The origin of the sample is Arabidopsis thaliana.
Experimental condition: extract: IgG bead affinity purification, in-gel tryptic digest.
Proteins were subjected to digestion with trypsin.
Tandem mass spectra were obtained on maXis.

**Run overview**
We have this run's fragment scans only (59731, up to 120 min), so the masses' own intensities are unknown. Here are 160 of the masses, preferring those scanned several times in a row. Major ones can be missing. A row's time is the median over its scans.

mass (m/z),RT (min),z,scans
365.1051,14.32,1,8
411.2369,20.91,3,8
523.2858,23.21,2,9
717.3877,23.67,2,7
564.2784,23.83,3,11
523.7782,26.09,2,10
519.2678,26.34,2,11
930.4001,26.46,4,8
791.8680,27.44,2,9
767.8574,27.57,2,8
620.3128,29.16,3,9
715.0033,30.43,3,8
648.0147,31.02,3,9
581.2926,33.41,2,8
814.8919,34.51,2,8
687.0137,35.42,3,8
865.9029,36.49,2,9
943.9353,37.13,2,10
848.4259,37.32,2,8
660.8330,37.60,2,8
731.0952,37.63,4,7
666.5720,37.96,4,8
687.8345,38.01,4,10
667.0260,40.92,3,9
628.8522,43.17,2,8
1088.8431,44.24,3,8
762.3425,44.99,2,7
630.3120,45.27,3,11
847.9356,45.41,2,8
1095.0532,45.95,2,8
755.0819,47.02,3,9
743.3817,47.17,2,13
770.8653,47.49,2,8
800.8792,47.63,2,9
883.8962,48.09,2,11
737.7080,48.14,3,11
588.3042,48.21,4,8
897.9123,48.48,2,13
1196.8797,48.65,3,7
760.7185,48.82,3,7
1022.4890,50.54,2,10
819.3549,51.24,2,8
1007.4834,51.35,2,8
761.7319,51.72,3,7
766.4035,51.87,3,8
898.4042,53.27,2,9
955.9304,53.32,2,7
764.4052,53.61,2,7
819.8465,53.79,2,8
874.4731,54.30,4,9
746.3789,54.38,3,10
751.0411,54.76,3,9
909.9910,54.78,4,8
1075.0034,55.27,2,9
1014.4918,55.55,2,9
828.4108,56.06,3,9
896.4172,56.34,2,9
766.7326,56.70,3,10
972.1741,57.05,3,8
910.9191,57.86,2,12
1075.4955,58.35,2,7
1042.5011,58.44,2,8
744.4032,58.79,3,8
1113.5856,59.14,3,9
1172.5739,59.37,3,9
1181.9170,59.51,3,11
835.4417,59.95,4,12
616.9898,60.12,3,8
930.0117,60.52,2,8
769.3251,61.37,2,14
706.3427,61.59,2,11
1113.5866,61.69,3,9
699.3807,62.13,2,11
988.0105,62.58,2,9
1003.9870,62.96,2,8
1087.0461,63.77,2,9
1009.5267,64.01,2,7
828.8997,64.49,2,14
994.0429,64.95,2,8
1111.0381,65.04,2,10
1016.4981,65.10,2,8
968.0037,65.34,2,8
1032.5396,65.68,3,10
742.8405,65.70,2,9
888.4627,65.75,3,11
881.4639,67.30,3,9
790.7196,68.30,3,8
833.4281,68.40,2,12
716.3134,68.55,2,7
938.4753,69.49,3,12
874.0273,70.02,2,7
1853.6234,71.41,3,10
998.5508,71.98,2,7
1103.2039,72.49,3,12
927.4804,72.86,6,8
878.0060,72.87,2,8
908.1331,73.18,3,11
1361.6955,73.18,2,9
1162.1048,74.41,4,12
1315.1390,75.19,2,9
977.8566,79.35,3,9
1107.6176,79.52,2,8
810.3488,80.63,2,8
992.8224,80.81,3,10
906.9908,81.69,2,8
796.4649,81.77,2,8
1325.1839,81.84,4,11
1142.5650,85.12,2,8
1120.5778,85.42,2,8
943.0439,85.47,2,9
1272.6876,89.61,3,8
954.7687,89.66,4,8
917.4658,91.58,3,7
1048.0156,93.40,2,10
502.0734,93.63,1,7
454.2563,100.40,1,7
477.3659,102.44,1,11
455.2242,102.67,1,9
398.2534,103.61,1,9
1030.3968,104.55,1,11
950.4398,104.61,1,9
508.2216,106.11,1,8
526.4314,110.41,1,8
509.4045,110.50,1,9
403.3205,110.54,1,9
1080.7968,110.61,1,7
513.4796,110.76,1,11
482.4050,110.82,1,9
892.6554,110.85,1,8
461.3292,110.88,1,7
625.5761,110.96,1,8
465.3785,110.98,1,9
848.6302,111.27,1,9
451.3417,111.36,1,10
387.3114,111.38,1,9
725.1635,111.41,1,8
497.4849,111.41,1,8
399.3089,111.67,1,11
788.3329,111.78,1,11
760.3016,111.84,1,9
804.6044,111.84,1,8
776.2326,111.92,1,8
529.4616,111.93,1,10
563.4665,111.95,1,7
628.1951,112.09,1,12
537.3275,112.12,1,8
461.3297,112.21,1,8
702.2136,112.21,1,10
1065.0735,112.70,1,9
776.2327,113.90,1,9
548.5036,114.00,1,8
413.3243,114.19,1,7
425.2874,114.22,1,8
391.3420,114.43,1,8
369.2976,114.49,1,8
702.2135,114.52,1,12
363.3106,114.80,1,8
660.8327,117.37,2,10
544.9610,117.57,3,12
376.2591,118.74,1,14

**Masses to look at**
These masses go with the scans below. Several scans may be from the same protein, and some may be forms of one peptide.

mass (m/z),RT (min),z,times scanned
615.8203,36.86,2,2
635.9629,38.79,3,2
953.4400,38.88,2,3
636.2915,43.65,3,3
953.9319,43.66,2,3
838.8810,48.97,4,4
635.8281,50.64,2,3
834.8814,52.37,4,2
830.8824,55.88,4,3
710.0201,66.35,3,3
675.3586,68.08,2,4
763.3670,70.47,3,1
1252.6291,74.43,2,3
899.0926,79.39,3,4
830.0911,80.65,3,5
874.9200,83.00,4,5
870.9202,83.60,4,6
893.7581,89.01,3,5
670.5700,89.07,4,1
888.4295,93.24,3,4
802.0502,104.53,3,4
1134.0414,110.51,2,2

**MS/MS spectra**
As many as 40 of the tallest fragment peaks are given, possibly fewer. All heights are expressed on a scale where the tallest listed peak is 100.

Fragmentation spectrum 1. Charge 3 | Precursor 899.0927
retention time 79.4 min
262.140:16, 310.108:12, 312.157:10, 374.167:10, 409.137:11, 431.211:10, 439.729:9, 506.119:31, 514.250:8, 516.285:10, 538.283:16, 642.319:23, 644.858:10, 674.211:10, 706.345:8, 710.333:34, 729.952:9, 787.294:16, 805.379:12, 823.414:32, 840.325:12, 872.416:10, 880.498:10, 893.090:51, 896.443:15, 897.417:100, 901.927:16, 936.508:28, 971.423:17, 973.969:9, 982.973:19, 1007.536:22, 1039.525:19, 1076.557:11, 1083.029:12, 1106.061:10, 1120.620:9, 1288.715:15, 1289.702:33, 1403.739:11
Ion assignments: 893.090 is prec-H2O+++; 1039.525 is y17++; 982.973 is y16++; 1083.029 is y18++; 431.211 is y3; 973.969 is y16-H2O++
Call: QGEESSIEDLM[+15.9949]DLVQQIVSFHM[+15.9949]K
Confidence: toss-up
Alternatives: none
Source protein: 26S proteasome non-ATPase regulatory subunit 2 homolog B (RPN1B, Q6XJG8), if the peptide is right

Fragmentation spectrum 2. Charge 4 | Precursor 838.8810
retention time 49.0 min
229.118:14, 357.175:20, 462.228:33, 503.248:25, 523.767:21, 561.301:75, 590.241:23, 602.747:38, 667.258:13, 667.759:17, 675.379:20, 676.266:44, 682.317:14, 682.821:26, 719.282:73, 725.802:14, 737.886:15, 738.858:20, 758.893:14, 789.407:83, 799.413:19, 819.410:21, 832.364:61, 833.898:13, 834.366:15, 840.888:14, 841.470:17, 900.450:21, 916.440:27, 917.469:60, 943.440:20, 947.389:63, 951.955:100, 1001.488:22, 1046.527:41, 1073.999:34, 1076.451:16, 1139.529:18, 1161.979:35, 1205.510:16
Ion assignments: 951.955 is y17++; 789.407 is y7; 561.301 is y5; 719.282 is b6; 947.389 is b8; 832.364 is b7; 917.469 is y8; 676.266 is b11++; 602.747 is b10++; 1161.979 is b20++; 462.228 is y4; 916.440 is y16++; 590.241 is b5; 1001.488 is y18++; 900.450 is y8-NH3; 357.175 is LDQ internal; 943.440 is y17-NH3++; 1139.529 is y20++; 667.759 is b11-NH3++; 834.366 is prec-H2O++++; 725.802 is b12++; 229.118 is LD internal; 667.258 is b11-H2O++
Call: HGM[+15.9949]TFELDQEM[+15.9949]VANDEDKEALQDIVNNSK
Confidence: near certain
Alternatives: none
Source protein: 26S proteasome non-ATPase regulatory subunit 2 homolog B (RPN1B, Q6XJG8)

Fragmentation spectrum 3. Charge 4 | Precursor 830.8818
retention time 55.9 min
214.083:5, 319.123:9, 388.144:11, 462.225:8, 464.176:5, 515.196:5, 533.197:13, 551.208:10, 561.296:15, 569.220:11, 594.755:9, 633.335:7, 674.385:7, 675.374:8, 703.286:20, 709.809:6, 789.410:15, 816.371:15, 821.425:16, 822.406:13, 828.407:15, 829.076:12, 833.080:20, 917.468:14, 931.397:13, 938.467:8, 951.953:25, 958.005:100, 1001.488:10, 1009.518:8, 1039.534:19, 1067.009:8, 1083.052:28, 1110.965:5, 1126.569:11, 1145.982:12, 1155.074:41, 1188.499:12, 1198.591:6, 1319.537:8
Compared with scan 2, the neutral mass is about 32.00 Da lighter. Shared peaks include scan 2's y4, y5, y7, y8, y17++ and y18++. Moved by the same mass, divided by the ion's charge: that scan's b12++ to 709.809, b20++ to 1145.982.
Ion assignments: 951.953 is y17++; 703.286 is b6; 561.296 is y5; 816.371 is b7; 789.410 is y7; 917.468 is y8; 931.397 is b8; 1188.499 is b10; 1145.982 is b20++; 1001.488 is y18++; 594.755 is b10++; 1319.537 is b11; 1067.009 is y19++; 462.225 is y4; 674.385 is y6; 709.809 is b12++
Call: HGMTFELDQEMVANDEDKEALQDIVNNSK
Confidence: very likely
Alternatives: none
Source protein: 26S proteasome non-ATPase regulatory subunit 2 homolog B (RPN1B, Q6XJG8)

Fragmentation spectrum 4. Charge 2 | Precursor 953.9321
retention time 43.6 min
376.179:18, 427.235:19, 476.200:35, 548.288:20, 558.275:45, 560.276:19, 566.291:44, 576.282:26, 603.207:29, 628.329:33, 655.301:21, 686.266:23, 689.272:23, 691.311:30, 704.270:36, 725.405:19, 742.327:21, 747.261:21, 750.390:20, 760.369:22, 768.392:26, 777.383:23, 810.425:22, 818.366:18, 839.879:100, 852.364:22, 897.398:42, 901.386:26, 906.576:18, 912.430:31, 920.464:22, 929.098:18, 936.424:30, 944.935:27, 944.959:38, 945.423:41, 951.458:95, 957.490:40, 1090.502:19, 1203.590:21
Ion assignments: 839.879 is y15++; 566.291 is y4; 897.398 is y16++; 945.423 is prec-NH3++; 704.270 is b7; 944.935 is prec-H2O++; 686.266 is b7-H2O; 760.369 is y6; 1203.590 is y10; 548.288 is y4-H2O; 1090.502 is y9
Call: LN[+0.9840]GSESDIGSWGHEYVR
Confidence: very likely
Alternatives: none
Source protein: 26S proteasome non-ATPase regulatory subunit 2 homolog B (RPN1B, Q6XJG8)

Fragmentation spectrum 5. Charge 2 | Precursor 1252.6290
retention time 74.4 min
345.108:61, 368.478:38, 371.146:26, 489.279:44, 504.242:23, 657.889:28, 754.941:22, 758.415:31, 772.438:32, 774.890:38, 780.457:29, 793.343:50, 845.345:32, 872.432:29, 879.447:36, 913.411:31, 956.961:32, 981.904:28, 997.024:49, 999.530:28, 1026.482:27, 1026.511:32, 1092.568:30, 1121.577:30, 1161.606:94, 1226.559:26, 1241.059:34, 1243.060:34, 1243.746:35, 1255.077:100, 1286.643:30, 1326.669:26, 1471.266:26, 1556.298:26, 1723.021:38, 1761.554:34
Ion assignments: 793.343 is b7; 913.411 is y7; 1286.643 is y10; 1026.482 is y8
Call: FAEYPNALQIALFLDNM[+15.9949]QYVK
Confidence: toss-up
Alternatives: none
Source protein: 26S proteasome non-ATPase regulatory subunit 2 homolog B (RPN1B, Q6XJG8), if the peptide is right

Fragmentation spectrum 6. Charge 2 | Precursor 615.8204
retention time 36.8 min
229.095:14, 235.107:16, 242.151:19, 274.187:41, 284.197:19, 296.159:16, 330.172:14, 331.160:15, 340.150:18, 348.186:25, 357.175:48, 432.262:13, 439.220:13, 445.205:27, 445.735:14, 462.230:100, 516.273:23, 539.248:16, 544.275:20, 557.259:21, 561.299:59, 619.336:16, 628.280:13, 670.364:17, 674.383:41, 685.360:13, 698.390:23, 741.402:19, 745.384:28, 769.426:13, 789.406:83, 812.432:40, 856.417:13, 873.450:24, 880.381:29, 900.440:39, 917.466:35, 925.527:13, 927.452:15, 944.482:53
Compared with scan 3, the neutral mass is about 2089.87 Da lighter. The peaks in common include scan 3's y4, y5, y6, y7 and y8.
Ion assignments: 462.230 is y4; 789.406 is y7; 561.299 is y5; 357.175 is LQD internal; 674.383 is y6; 900.440 is y8-NH3; 917.466 is y8; 445.205 is y4-NH3; 348.186 is y3; 557.259 is b5; 544.275 is y5-NH3; 242.151 is LQ internal; 539.248 is b5-H2O; 296.159 is b3-H2O; 331.160 is y3-NH3; 330.172 is y3-H2O; 229.095 is NN internal
Call: EALQDIVNNSK
Confidence: near certain
Alternatives: none
Source protein: 26S proteasome non-ATPase regulatory subunit 2 homolog B (RPN1B, Q6XJG8)

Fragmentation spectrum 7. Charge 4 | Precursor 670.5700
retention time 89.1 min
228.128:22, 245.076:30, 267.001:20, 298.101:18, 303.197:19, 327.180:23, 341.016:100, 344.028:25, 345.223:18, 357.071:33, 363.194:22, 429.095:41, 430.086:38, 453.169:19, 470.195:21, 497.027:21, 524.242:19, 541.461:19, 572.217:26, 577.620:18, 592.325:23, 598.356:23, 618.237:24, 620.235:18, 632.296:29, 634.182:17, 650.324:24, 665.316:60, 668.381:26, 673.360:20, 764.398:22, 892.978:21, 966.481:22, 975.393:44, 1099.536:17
Ion assignments: 665.316 is y5; 975.393 is b9; 650.324 is y16+++; 618.237 is b6; 298.101 is b3-NH3
Call: QGEESSIEDLMDLVQQIVSFHM[+15.9949]K
Confidence: toss-up
Alternatives: none
Source protein: 26S proteasome non-ATPase regulatory subunit 2 homolog B (RPN1B, Q6XJG8), if the peptide is right

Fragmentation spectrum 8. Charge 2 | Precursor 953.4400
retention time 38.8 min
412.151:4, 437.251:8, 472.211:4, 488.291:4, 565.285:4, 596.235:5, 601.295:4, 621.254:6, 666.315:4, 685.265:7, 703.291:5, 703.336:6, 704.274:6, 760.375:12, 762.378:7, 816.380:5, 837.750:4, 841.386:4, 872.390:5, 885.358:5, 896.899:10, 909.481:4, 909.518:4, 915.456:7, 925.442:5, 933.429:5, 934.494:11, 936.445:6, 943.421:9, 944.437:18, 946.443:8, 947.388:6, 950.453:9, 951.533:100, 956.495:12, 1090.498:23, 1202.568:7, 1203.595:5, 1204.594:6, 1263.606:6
Against scan 4, this peptide measures about 0.98 Da lighter. The peaks in common include scan 4's y6, y9 and y10. Moved by the same mass, divided by the ion's charge: that scan's b7 to 703.291, y16++ to 896.899.
Ion assignments: 1090.498 is y9; 944.437 is prec-H2O++; 760.375 is y6; 896.899 is y16++; 946.443 is y7; 437.251 is y3; 703.336 is y12++; 1204.594 is y10 isotope; 816.380 is b8; 1203.595 is y10; 703.291 is b7
Call: LNGSESDIGSWGHEYVR
Confidence: very likely
Alternatives: none
Source protein: 26S proteasome non-ATPase regulatory subunit 2 homolog B (RPN1B, Q6XJG8)

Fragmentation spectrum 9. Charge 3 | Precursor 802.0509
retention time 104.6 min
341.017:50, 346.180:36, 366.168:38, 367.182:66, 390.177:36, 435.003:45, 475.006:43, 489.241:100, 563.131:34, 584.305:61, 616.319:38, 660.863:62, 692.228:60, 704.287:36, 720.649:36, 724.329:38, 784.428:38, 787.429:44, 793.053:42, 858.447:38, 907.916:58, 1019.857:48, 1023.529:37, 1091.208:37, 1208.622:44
Ion assignments: 489.241 is y4; 584.305 is y10-H2O++; 858.447 is y7; 390.177 is y3
Call: QGEESSIEDLMDLVQQIVSFH
Confidence: toss-up
Alternatives: none
Source protein: 26S proteasome non-ATPase regulatory subunit 2 homolog B (RPN1B, Q6XJG8), if the peptide is right

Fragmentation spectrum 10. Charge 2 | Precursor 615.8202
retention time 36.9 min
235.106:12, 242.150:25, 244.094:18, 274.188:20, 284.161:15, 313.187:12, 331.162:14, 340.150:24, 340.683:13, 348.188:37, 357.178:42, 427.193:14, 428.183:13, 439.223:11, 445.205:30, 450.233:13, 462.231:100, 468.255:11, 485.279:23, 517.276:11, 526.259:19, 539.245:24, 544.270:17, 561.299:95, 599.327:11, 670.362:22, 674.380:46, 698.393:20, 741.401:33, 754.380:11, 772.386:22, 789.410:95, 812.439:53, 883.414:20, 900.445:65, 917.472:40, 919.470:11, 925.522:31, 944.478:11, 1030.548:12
Same precursor as scan 6 and at about the same time. The peaks in common include that scan's y3, y4, y5, y6, y7 and y8.
Ion assignments: 462.231 is y4; 789.410 is y7; 561.299 is y5; 900.445 is y8-NH3; 674.380 is y6; 357.178 is LQD internal; 917.472 is y8; 348.188 is y3; 445.205 is y4-NH3; 242.150 is LQ internal; 539.245 is b5-H2O; 772.386 is y7-NH3; 244.094 is QD internal; 544.270 is y5-NH3; 331.162 is y3-NH3; 450.233 is y8-H2O++; 313.187 is ALQ internal; 1030.548 is y9
Call: EALQDIVNNSK
Confidence: near certain
Alternatives: none
Source protein: 26S proteasome non-ATPase regulatory subunit 2 homolog B (RPN1B, Q6XJG8)

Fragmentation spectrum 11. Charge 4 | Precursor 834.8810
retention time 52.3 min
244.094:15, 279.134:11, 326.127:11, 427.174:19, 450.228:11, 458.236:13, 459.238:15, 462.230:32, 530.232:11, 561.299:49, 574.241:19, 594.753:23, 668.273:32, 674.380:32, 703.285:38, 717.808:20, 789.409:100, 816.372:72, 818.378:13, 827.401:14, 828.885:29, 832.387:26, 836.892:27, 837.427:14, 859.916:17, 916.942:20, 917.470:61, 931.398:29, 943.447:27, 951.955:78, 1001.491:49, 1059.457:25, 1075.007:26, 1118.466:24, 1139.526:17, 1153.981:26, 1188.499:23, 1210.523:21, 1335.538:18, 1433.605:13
Against scan 2, this peptide measures about 16.00 Da lighter. The peaks in common include that scan's y4, y5, y7, y8, y17++, y18++ and y20++. Shifted by that mass, divided by the ion's charge: scan 2's b5 to 574.241, b6 to 703.285, b7 to 816.372, b8 to 931.398, b10++ to 594.753.
Ion assignments: 789.409 is y7; 951.955 is y17++; 816.372 is b7; 917.470 is y8; 561.299 is y5; 1001.491 is y18++; 703.285 is b6; 462.230 is y4; 668.273 is b11++; 674.380 is y6; 931.398 is b8; 943.447 is y17-NH3++; 1075.007 is y19++; 1153.981 is b20++; 1059.457 is b9; 1118.466 is b19++; 594.753 is b10++; 1188.499 is b10; 1210.523 is b21++; 717.808 is b12++; 574.241 is b5; 427.174 is b4; 1335.538 is b11; 1139.526 is y20++; 244.094 is DQ internal; 459.238 is y8++; 530.232 is b9++; 326.127 is b3
Call: HGMTFELDQEM[+15.9949]VANDEDKEALQDIVNNSK
Confidence: near certain
Alternatives: none
Source protein: 26S proteasome non-ATPase regulatory subunit 2 homolog B (RPN1B, Q6XJG8)

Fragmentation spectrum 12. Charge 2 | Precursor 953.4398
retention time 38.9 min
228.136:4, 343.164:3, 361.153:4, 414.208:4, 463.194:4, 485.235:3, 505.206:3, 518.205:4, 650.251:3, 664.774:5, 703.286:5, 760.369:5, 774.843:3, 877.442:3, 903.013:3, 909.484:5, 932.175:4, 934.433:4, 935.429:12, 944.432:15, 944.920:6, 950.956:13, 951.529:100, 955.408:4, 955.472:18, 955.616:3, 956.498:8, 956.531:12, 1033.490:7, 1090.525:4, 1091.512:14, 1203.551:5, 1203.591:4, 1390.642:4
Same precursor as scan 8 and at about the same time. Recurring here: scan 8's b7, y6 and y10.
Ion assignments: 944.432 is prec-H2O++; 1033.490 is y8; 944.920 is prec-NH3++; 760.369 is y6; 703.286 is b7; 1203.551 is b12; 1090.525 is y9; 1203.591 is y10; 228.136 is b2
Call: LNGSESDIGSWGHEYVR
Confidence: very likely
Alternatives: none
Source protein: 26S proteasome non-ATPase regulatory subunit 2 homolog B (RPN1B, Q6XJG8)

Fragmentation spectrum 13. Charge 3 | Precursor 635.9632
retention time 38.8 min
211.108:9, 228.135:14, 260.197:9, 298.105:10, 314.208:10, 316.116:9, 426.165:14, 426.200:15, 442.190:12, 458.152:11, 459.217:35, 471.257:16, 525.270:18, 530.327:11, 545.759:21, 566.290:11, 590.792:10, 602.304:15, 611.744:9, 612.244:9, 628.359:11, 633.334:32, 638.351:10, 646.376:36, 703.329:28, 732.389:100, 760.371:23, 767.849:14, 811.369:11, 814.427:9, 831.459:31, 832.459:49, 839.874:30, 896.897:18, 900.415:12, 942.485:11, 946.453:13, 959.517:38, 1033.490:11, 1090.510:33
Same neutral mass as scan 8, in a different charge state and at about the same time. Recurring here: scan 8's y6, y7, y9, y12++ and y16++.
Ion assignments: 1090.510 is y9; 839.874 is y15++; 703.329 is y12++; 760.371 is y6; 545.759 is y9++; 896.897 is y16++; 602.304 is y10++; 228.135 is b2; 767.849 is y13++; 946.453 is y7; 811.369 is y14++; 1033.490 is y8; 566.290 is y4; 211.108 is b2-NH3
Call: LNGSESDIGSWGHEYVR
Confidence: near certain
Alternatives: none
Source protein: 26S proteasome non-ATPase regulatory subunit 2 homolog B (RPN1B, Q6XJG8)

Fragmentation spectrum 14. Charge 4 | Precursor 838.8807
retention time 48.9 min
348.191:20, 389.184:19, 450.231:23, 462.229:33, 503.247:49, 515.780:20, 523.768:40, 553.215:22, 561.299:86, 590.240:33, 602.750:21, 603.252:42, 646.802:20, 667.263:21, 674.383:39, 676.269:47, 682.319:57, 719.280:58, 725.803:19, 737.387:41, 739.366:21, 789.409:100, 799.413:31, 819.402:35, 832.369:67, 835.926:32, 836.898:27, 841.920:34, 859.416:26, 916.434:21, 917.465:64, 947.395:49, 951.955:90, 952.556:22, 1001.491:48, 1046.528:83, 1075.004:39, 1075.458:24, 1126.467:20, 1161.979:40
Same precursor as scan 2 and at about the same time. The peaks in common include scan 2's b20++, y4, y5, y7, y8, y16++, y17++ and y18++.
Ion assignments: 789.409 is y7; 951.955 is y17++; 561.299 is y5; 832.369 is b7; 917.465 is y8; 719.280 is b6; 947.395 is b8; 1001.491 is y18++; 676.269 is b11++; 737.387 is y13++; 1161.979 is b20++; 674.383 is y6; 1075.004 is y19++; 590.240 is b5; 462.229 is y4; 859.416 is y15++; 1075.458 is b9; 450.231 is y8-H2O++; 667.263 is b11-H2O++; 602.750 is b10++; 916.434 is y16++; 1126.467 is b19++; 348.191 is y3; 515.780 is y9++; 725.803 is b12++
Call: HGM[+15.9949]TFELDQEM[+15.9949]VANDEDKEALQDIVNNSK
Confidence: near certain
Alternatives: none
Source protein: 26S proteasome non-ATPase regulatory subunit 2 homolog B (RPN1B, Q6XJG8)

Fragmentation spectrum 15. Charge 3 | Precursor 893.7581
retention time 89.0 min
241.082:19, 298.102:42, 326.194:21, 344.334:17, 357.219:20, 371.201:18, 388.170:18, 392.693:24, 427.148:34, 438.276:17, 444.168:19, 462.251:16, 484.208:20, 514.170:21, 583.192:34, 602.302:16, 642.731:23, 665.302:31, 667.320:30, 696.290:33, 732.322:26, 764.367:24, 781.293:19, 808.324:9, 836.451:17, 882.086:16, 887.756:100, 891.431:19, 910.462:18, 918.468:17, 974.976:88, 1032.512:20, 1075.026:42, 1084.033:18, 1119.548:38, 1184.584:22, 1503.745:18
Ion assignments: 887.756 is prec-H2O+++; 974.976 is y16++; 1075.026 is y18++; 298.102 is b3-NH3; 427.148 is b4-NH3; 665.302 is y5; 764.367 is y6; 514.170 is b5-NH3; 444.168 is b4
Call: QGEESSIEDLMDLVQQIVSFHM[+15.9949]K
Confidence: very likely
Alternatives: none
Source protein: 26S proteasome non-ATPase regulatory subunit 2 homolog B (RPN1B, Q6XJG8)

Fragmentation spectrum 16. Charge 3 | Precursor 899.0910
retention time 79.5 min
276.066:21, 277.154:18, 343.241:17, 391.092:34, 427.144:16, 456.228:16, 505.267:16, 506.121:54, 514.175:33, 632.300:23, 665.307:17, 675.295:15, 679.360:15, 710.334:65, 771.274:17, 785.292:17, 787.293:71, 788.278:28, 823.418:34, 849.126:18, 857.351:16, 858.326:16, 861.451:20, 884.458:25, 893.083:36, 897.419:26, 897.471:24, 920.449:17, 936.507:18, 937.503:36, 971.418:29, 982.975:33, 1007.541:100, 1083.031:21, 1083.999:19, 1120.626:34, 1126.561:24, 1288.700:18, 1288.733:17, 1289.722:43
Against scan 15, this peptide measures about 16.00 Da heavier. The peaks in common include that scan's y5. Moved by the same mass, divided by the ion's charge: scan 15's y16++ to 982.975, y18++ to 1083.031.
Ion assignments: 893.083 is prec-H2O+++; 982.975 is y16++; 514.175 is b5-NH3; 1126.561 is y19++; 1083.031 is y18++; 665.307 is y5; 427.144 is b4-NH3
Call: QGEESSIEDLM[+15.9949]DLVQQIVSFHM[+15.9949]K
Confidence: toss-up
Alternatives: none
Source protein: 26S proteasome non-ATPase regulatory subunit 2 homolog B (RPN1B, Q6XJG8), if the peptide is right

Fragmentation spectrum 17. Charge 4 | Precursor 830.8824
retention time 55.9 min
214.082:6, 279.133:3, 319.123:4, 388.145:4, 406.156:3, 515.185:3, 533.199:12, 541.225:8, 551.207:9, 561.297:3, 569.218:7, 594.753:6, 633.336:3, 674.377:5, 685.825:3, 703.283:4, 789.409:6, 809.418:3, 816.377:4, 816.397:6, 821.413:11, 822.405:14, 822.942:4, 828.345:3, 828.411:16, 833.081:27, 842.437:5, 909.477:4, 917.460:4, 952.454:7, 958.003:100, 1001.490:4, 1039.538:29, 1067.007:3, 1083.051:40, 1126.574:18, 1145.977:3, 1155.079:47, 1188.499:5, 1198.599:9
The same precursor as scan 3 and at about the same time. Recurring here: scan 3's b10++, b20++, y5, y6, y7, y8, y18++ and y19++.
Ion assignments: 594.753 is b10++; 789.409 is y7; 1188.499 is b10; 674.377 is y6; 816.377 is b7; 917.460 is y8; 1001.490 is y18++; 703.283 is b6; 561.297 is y5; 1145.977 is b20++; 1067.007 is y19++
Call: HGMTFELDQEMVANDEDKEALQDIVNNSK
Confidence: very likely
Alternatives: none
Source protein: 26S proteasome non-ATPase regulatory subunit 2 homolog B (RPN1B, Q6XJG8)

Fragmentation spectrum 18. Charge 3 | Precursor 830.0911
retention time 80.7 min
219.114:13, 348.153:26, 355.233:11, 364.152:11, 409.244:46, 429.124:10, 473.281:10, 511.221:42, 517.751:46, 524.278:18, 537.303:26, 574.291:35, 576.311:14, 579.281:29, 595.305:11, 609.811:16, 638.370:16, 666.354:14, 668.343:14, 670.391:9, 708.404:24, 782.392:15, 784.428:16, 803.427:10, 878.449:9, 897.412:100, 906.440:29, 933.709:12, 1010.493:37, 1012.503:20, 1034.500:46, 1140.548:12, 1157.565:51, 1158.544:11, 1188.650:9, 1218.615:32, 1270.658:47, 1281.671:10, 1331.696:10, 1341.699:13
Ion assignments: 897.412 is y7; 1157.565 is y9; 1270.658 is y10; 409.244 is y3; 1034.500 is b9; 511.221 is b4; 1010.493 is y8; 1218.615 is b11; 579.281 is y9++; 906.440 is b8; 348.153 is b3; 537.303 is y4; 782.392 is y6; 668.343 is y5; 1341.699 is y11; 219.114 is b2; 1140.548 is y9-NH3; 364.152 is AEY internal; 355.233 is LQI internal; 1331.696 is b12
Call: FAEYPNALQIALFLDNMQYVK
Confidence: near certain
Alternatives: none
Source protein: 26S proteasome non-ATPase regulatory subunit 2 homolog B (RPN1B, Q6XJG8)

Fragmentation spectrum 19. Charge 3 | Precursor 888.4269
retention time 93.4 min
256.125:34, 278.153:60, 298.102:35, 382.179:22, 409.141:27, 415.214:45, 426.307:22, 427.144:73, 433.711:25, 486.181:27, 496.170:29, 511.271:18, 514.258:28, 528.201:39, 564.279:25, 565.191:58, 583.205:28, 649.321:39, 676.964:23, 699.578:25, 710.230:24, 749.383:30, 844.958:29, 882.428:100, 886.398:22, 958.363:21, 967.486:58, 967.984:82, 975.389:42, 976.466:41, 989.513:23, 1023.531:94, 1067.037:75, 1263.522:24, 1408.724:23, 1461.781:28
Ion assignments: 882.428 is prec-H2O+++; 1023.531 is y17++; 1067.037 is y18++; 427.144 is b4-NH3; 278.153 is y2; 415.214 is y3; 975.389 is b9; 649.321 is y5; 298.102 is b3-NH3; 844.958 is y14++; 989.513 is y8; 958.363 is b9-NH3
Call: QGEESSIEDLMDLVQQIVSFHMK
Confidence: very likely
Alternatives: none
Source protein: 26S proteasome non-ATPase regulatory subunit 2 homolog B (RPN1B, Q6XJG8)

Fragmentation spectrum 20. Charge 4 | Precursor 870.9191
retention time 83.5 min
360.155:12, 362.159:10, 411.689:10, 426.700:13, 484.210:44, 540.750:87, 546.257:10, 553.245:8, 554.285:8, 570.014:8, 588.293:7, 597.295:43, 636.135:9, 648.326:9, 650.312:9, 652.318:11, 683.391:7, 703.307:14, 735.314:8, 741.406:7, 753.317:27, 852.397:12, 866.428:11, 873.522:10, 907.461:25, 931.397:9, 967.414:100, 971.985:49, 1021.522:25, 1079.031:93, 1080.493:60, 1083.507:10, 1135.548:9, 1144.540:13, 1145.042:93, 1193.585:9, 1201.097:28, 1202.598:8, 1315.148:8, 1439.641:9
Ion assignments: 967.414 is b9; 1079.031 is y18++; 540.750 is b10++; 1080.493 is b10; 971.985 is y16++; 484.210 is b9++; 597.295 is b11++; 1201.097 is y20++; 753.317 is b7; 907.461 is y15++; 1021.522 is y17++; 426.700 is b8++; 1144.540 is y19++; 852.397 is b8; 866.428 is prec-H2O++++; 648.326 is y16+++; 1439.641 is b13; 1193.585 is b11; 1135.548 is y19-H2O++; 735.314 is b7-H2O; 1315.148 is y22++; 553.245 is b5; 588.293 is b11-H2O++
Call: HNAETEAVDLLMDVEDLDLLLEHVDNTNFR
Confidence: very likely
Alternatives: none
Source protein: 26S proteasome non-ATPase regulatory subunit 2 homolog B (RPN1B, Q6XJG8)

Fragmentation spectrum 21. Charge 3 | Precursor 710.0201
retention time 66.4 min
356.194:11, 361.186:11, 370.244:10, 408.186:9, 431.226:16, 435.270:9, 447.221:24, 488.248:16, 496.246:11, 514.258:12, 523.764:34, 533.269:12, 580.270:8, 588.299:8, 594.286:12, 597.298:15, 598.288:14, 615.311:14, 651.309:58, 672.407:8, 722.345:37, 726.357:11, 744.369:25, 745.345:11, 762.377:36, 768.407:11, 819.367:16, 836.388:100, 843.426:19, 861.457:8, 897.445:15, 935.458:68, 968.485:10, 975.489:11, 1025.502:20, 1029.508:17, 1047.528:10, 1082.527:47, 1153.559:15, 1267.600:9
Ion assignments: 836.388 is y8; 935.458 is y9; 651.309 is y6; 1082.527 is y10; 722.345 is y7; 762.377 is b7; 744.369 is b7-H2O; 447.221 is y4; 843.426 is y16++; 1029.508 is b10-NH3; 819.367 is y8-NH3; 1153.559 is y11; 597.298 is b6-H2O; 598.288 is b6-NH3; 615.311 is b6; 514.258 is b5; 594.286 is y5; 361.186 is FVN internal; 975.489 is b9; 356.194 is b3; 496.246 is b5-H2O; 745.345 is b7-NH3; 1267.600 is y12; 861.457 is b8
Call: QNLSATFVNAFVNAGFGQDK
Confidence: near certain
Alternatives: none
Source protein: 26S proteasome non-ATPase regulatory subunit 2 homolog B (RPN1B, Q6XJG8)

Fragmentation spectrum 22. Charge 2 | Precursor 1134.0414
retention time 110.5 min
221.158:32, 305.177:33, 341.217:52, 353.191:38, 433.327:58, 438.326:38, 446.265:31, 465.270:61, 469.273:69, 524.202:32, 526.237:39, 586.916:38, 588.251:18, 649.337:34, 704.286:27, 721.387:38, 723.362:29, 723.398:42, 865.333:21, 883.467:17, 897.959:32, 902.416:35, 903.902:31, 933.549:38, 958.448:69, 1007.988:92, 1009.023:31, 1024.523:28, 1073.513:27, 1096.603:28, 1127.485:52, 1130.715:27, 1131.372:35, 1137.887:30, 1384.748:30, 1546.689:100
Ion assignments: 1546.689 is b14; 465.270 is y4; 933.549 is y8; 721.387 is y6
Call: QGEESSIEDLMDLVQQIVSF
Confidence: toss-up
Alternatives: none
Source protein: 26S proteasome non-ATPase regulatory subunit 2 homolog B (RPN1B, Q6XJG8), if the peptide is right

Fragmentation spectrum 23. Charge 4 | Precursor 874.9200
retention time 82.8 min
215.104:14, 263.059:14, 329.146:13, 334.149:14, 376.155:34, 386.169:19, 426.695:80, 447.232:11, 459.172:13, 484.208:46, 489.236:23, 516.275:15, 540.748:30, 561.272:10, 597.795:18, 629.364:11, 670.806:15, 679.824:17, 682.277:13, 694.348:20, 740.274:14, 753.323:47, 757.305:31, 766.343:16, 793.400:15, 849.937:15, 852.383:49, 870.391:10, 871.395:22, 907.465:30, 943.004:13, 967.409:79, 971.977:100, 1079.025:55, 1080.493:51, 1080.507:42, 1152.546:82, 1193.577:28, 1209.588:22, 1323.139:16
Relative to scan 20, this peptide measures about 16.00 Da heavier. Shared peaks include that scan's b8++, b9, b9++, b10, b10++, b11, y16++ and y18++. Moved by the same mass, divided by the ion's charge: that scan's y19++ to 1152.546, y22++ to 1323.139.
Ion assignments: 971.977 is y16++; 1152.546 is y19++; 426.695 is b8++; 967.409 is b9; 1079.025 is y18++; 1080.493 is b10; 852.383 is b8; 484.208 is b9++; 376.155 is LM[+15.9949]D internal; 540.748 is b10++; 1193.577 is b11; 489.236 is DLLM[+15.9949] internal; 1323.139 is y22++; 766.343 is y6; 670.806 is b12++; 793.400 is y13++; 849.937 is y14++; 215.104 is VD internal; 459.172 is DVED internal; 682.277 is b6; 329.146 is VDN internal
Call: HNAETEAVDLLM[+15.9949]DVEDLDLLLEHVDNTNFR
Confidence: very likely
Alternatives: none
Source protein: 26S proteasome non-ATPase regulatory subunit 2 homolog B (RPN1B, Q6XJG8)

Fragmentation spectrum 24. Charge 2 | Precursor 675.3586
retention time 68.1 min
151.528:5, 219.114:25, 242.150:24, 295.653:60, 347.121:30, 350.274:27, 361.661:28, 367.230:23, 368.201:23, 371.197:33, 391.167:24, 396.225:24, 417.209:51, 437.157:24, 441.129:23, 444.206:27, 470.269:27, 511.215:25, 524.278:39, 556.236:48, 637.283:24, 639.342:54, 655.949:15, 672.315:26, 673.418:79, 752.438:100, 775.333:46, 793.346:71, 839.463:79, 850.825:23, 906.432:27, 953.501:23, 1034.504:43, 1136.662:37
Compared with scan 18, the neutral mass is about 1138.55 Da lighter. The peaks in common include that scan's b2, b4, b8 and b9.
Ion assignments: 793.346 is b7; 775.333 is b7-H2O; 1034.504 is b9; 906.432 is b8; 511.215 is b4; 219.114 is b2
Call: FAEYPNALQIAL
Confidence: likely
Alternatives: none
Source protein: 26S proteasome non-ATPase regulatory subunit 2 homolog B (RPN1B, Q6XJG8), if the peptide is right

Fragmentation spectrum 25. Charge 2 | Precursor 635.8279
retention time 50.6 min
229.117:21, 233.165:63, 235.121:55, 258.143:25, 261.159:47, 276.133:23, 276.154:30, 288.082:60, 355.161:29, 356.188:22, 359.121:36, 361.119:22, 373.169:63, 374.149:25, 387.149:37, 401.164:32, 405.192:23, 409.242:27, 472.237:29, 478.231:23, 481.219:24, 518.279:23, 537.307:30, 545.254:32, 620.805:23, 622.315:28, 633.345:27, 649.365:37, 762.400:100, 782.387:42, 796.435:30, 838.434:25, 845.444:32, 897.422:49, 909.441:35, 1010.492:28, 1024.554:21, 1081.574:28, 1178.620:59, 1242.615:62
Against scan 18, this peptide measures about 1217.61 Da lighter. The peaks in common include that scan's y3, y4, y6, y7 and y8.
Ion assignments: 233.165 is a2; 897.422 is y7; 261.159 is b2; 782.387 is y6; 537.307 is y4; 1010.492 is y8; 409.242 is y3; 374.149 is NMQ internal; 361.119 is DNM internal
Call: LFLDNMQYVK
Confidence: near certain
Alternatives: none
Source protein: 26S proteasome non-ATPase regulatory subunit 2 homolog B (RPN1B, Q6XJG8)

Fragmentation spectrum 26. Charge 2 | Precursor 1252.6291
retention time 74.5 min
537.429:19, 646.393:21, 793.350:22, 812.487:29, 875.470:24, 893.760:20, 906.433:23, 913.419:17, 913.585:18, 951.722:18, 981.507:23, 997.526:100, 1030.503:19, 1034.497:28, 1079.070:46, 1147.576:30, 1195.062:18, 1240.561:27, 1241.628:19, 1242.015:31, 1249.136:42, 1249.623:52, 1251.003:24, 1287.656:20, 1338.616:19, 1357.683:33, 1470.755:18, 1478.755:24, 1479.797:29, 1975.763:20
Against scan 18, the neutral mass is about 15.99 Da heavier. Recurring here: that scan's b8 and b9. Shifted by that mass: that scan's y7 to 913.419, y11 to 1357.683.
Ion assignments: 997.526 is y17++; 1079.070 is y18++; 1357.683 is y11; 1147.576 is b10; 1034.497 is b9; 1478.755 is b13; 906.433 is b8; 793.350 is b7; 1470.755 is y12; 913.419 is y7
Call: FAEYPNALQIALFLDNM[+15.9949]QYVK
Confidence: very likely
Alternatives: none
Source protein: 26S proteasome non-ATPase regulatory subunit 2 homolog B (RPN1B, Q6XJG8)

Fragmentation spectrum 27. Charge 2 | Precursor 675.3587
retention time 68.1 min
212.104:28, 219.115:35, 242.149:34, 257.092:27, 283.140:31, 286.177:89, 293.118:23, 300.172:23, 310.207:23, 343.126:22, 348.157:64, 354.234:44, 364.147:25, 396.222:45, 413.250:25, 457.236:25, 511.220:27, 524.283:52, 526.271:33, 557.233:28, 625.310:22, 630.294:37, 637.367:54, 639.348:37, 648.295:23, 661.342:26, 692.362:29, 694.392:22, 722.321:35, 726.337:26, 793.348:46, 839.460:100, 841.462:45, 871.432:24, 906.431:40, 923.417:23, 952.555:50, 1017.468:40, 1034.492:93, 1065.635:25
Compared with scan 18, this peptide measures about 1138.55 Da lighter. Recurring here: that scan's b2, b3, b4, b8 and b9.
Ion assignments: 1034.492 is b9; 348.157 is b3; 637.367 is PNALQI internal; 524.283 is PNALQ internal; 793.348 is b7; 1017.468 is b9-NH3; 906.431 is b8; 219.115 is b2; 722.321 is b6; 283.140 is PNA internal; 511.220 is b4
Call: FAEYPNALQIAL
Confidence: near certain
Alternatives: none
Source protein: 26S proteasome non-ATPase regulatory subunit 2 homolog B (RPN1B, Q6XJG8)

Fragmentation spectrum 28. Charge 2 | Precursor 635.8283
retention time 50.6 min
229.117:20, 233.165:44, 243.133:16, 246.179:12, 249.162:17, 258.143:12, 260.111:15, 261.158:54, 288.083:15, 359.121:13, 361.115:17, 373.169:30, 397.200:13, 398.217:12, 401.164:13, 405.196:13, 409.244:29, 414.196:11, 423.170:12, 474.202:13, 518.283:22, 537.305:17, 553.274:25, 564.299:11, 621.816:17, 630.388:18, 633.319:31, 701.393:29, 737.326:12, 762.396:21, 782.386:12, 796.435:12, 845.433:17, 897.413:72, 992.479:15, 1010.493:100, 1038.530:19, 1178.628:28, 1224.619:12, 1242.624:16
Same precursor as scan 25 and at about the same time. Shared peaks include scan 25's b2, y3, y4, y6, y7 and y8.
Ion assignments: 1010.493 is y8; 897.413 is y7; 261.158 is b2; 233.165 is a2; 409.244 is y3; 229.117 is LD internal; 537.305 is y4; 361.115 is DNM internal; 992.479 is y8-H2O; 474.202 is LDNM internal; 246.179 is y2; 423.170 is MQY internal; 782.386 is y6
Call: LFLDNMQYVK
Confidence: near certain
Alternatives: none
Source protein: 26S proteasome non-ATPase regulatory subunit 2 homolog B (RPN1B, Q6XJG8)

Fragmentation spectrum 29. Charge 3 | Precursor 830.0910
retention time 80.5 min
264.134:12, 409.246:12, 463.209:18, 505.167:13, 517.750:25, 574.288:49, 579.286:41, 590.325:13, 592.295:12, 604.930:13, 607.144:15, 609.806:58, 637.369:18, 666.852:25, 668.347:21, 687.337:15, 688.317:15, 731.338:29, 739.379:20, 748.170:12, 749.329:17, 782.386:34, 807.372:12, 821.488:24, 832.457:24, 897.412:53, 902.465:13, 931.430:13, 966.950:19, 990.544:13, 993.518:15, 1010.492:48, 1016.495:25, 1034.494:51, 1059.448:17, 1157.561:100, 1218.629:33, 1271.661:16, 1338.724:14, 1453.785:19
The same precursor as scan 18 and at about the same time. The peaks in common include that scan's b11, y3, y5, y6, y7, y8, y9 and y9++.
Ion assignments: 1157.561 is y9; 897.412 is y7; 1034.494 is b9; 1010.492 is y8; 579.286 is y9++; 782.386 is y6; 1218.629 is b11; 1016.495 is b9-H2O; 668.347 is y5; 637.369 is PNALQI internal; 409.246 is y3
Call: FAEYPNALQIALFLDNMQYVK
Confidence: very likely
Alternatives: none
Source protein: 26S proteasome non-ATPase regulatory subunit 2 homolog B (RPN1B, Q6XJG8)

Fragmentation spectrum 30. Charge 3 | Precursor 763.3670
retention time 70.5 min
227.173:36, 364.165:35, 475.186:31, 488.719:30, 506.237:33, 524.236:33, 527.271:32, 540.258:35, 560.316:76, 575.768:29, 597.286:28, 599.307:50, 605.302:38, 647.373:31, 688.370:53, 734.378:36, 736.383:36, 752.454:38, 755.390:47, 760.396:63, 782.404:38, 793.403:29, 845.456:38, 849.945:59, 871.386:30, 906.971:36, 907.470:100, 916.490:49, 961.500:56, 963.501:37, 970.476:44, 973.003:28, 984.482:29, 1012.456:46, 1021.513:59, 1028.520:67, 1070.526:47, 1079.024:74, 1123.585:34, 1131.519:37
Relative to scan 23, the neutral mass is about 1208.57 Da lighter. Recurring here: scan 23's y13++, y14++ and y18++.
Ion assignments: 1079.024 is y18++; 1021.513 is y17++; 849.945 is y14++; 1131.519 is y9; 475.186 is b4; 793.403 is y13++
Call: MDVEDLDLLLEHVDNTNFR
Confidence: very likely
Alternatives: none
Source protein: 26S proteasome non-ATPase regulatory subunit 2 homolog B (RPN1B, Q6XJG8)

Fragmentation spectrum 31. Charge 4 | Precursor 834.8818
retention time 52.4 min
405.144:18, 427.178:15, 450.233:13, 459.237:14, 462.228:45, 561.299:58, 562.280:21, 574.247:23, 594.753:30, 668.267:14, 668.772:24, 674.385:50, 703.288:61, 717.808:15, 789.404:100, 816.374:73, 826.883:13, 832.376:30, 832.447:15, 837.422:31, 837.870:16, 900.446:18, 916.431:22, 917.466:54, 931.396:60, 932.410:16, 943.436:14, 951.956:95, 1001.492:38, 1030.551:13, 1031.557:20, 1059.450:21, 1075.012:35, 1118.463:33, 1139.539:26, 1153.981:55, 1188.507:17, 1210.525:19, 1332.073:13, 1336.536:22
The same precursor as scan 11 and at about the same time. Shared peaks include that scan's y6, y7, y8, y8++, y17++, y18++, y19++ and y20++.
Ion assignments: 789.404 is y7; 951.956 is y17++; 816.374 is b7; 703.288 is b6; 931.396 is b8; 561.299 is y5; 1153.981 is b20++; 917.466 is y8; 674.385 is y6; 462.228 is y4; 1001.492 is y18++; 1075.012 is y19++; 1118.463 is b19++; 594.753 is b10++; 1139.539 is y20++; 574.247 is b5; 916.431 is y16++; 1059.450 is b9; 1210.525 is b21++; 405.144 is QEM[+15.9949] internal; 900.446 is y8-NH3; 1188.507 is b10; 717.808 is b12++; 427.178 is b4; 459.237 is y8++; 943.436 is y17-NH3++; 668.267 is b11++; 1030.551 is y9; 450.233 is y8-H2O++; 1332.073 is b23++
Call: HGMTFELDQEM[+15.9949]VANDEDKEALQDIVNNSK
Confidence: near certain
Alternatives: none
Source protein: 26S proteasome non-ATPase regulatory subunit 2 homolog B (RPN1B, Q6XJG8)

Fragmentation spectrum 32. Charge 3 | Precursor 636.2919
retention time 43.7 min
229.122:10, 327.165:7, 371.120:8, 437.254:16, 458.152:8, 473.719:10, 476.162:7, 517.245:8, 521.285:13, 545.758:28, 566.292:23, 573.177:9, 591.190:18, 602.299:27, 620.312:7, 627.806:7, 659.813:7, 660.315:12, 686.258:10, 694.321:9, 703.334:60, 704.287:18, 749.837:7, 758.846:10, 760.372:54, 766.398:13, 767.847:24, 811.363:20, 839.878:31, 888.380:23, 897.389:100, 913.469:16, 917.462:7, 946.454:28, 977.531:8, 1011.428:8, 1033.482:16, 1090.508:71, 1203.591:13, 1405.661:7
The same neutral mass as scan 4, at another charge and at about the same time. Shared peaks include scan 4's b7, y4, y6, y9, y10, y15++ and y16++.
Ion assignments: 897.389 is y16++; 1090.508 is y9; 703.334 is y12++; 760.372 is y6; 839.878 is y15++; 545.758 is y9++; 946.454 is y7; 602.299 is y10++; 767.847 is y13++; 566.292 is y4; 888.380 is y16-H2O++; 811.363 is y14++; 704.287 is b7; 1033.482 is y8; 437.254 is y3; 1203.591 is y10; 686.258 is b7-H2O; 229.122 is b2; 758.846 is y13-H2O++; 694.321 is y12-H2O++; 517.245 is y8++; 1405.661 is y12; 659.813 is y11++
Call: LN[+0.9840]GSESDIGSWGHEYVR
Confidence: near certain
Alternatives: none
Source protein: 26S proteasome non-ATPase regulatory subunit 2 homolog B (RPN1B, Q6XJG8)

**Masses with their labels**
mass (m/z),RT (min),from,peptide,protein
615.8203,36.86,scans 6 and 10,EALQDIVNNSK,RPN1B
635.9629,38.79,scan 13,LNGSESDIGSWGHEYVR,RPN1B
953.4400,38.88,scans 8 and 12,LNGSESDIGSWGHEYVR,RPN1B
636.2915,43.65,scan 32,LN[+0.9840]GSESDIGSWGHEYVR,RPN1B
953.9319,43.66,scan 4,LN[+0.9840]GSESDIGSWGHEYVR,RPN1B
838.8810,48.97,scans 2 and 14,HGM[+15.9949]TFELDQEM[+15.9949]VANDEDKEALQDIVNNSK,RPN1B
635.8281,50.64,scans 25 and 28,LFLDNMQYVK,RPN1B
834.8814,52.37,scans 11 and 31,HGMTFELDQEM[+15.9949]VANDEDKEALQDIVNNSK,RPN1B
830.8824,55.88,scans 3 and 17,HGMTFELDQEMVANDEDKEALQDIVNNSK,RPN1B
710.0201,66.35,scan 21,QNLSATFVNAFVNAGFGQDK,RPN1B
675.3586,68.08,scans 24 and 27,FAEYPNALQIAL,RPN1B
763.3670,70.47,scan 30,MDVEDLDLLLEHVDNTNFR,RPN1B
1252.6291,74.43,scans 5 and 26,FAEYPNALQIALFLDNM[+15.9949]QYVK,RPN1B
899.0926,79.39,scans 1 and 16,QGEESSIEDLM[+15.9949]DLVQQIVSFHM[+15.9949]K (uncertain),"RPN1B, if the peptide is right"
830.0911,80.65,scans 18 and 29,FAEYPNALQIALFLDNMQYVK,RPN1B
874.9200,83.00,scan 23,HNAETEAVDLLM[+15.9949]DVEDLDLLLEHVDNTNFR,RPN1B
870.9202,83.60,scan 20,HNAETEAVDLLMDVEDLDLLLEHVDNTNFR,RPN1B
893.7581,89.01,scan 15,QGEESSIEDLMDLVQQIVSFHM[+15.9949]K,RPN1B
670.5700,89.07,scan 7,QGEESSIEDLMDLVQQIVSFHM[+15.9949]K (uncertain),"RPN1B, if the peptide is right"
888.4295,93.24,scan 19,QGEESSIEDLMDLVQQIVSFHMK,RPN1B
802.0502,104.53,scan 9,QGEESSIEDLMDLVQQIVSFH (uncertain),"RPN1B, if the peptide is right"
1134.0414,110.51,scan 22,QGEESSIEDLMDLVQQIVSF (uncertain),"RPN1B, if the peptide is right"

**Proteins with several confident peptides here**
- Scans 2, 3, 4, 6, 8, 10, 11, 12, 13, 14, 15, 17, 18, 19, 20, 21, 23, 25, 26, 27, 28, 29, 30, 31 and 32: 10 peptides of 26S proteasome non-ATPase regulatory subunit 2 homolog B (RPN1B, Q6XJG8). These scans cover residues 140-156, 170-222, 254-274, 296-324 and 368-387 of its 891 residues. Scans 1, 5, 7, 9, 16, 22 and 24 may belong here too.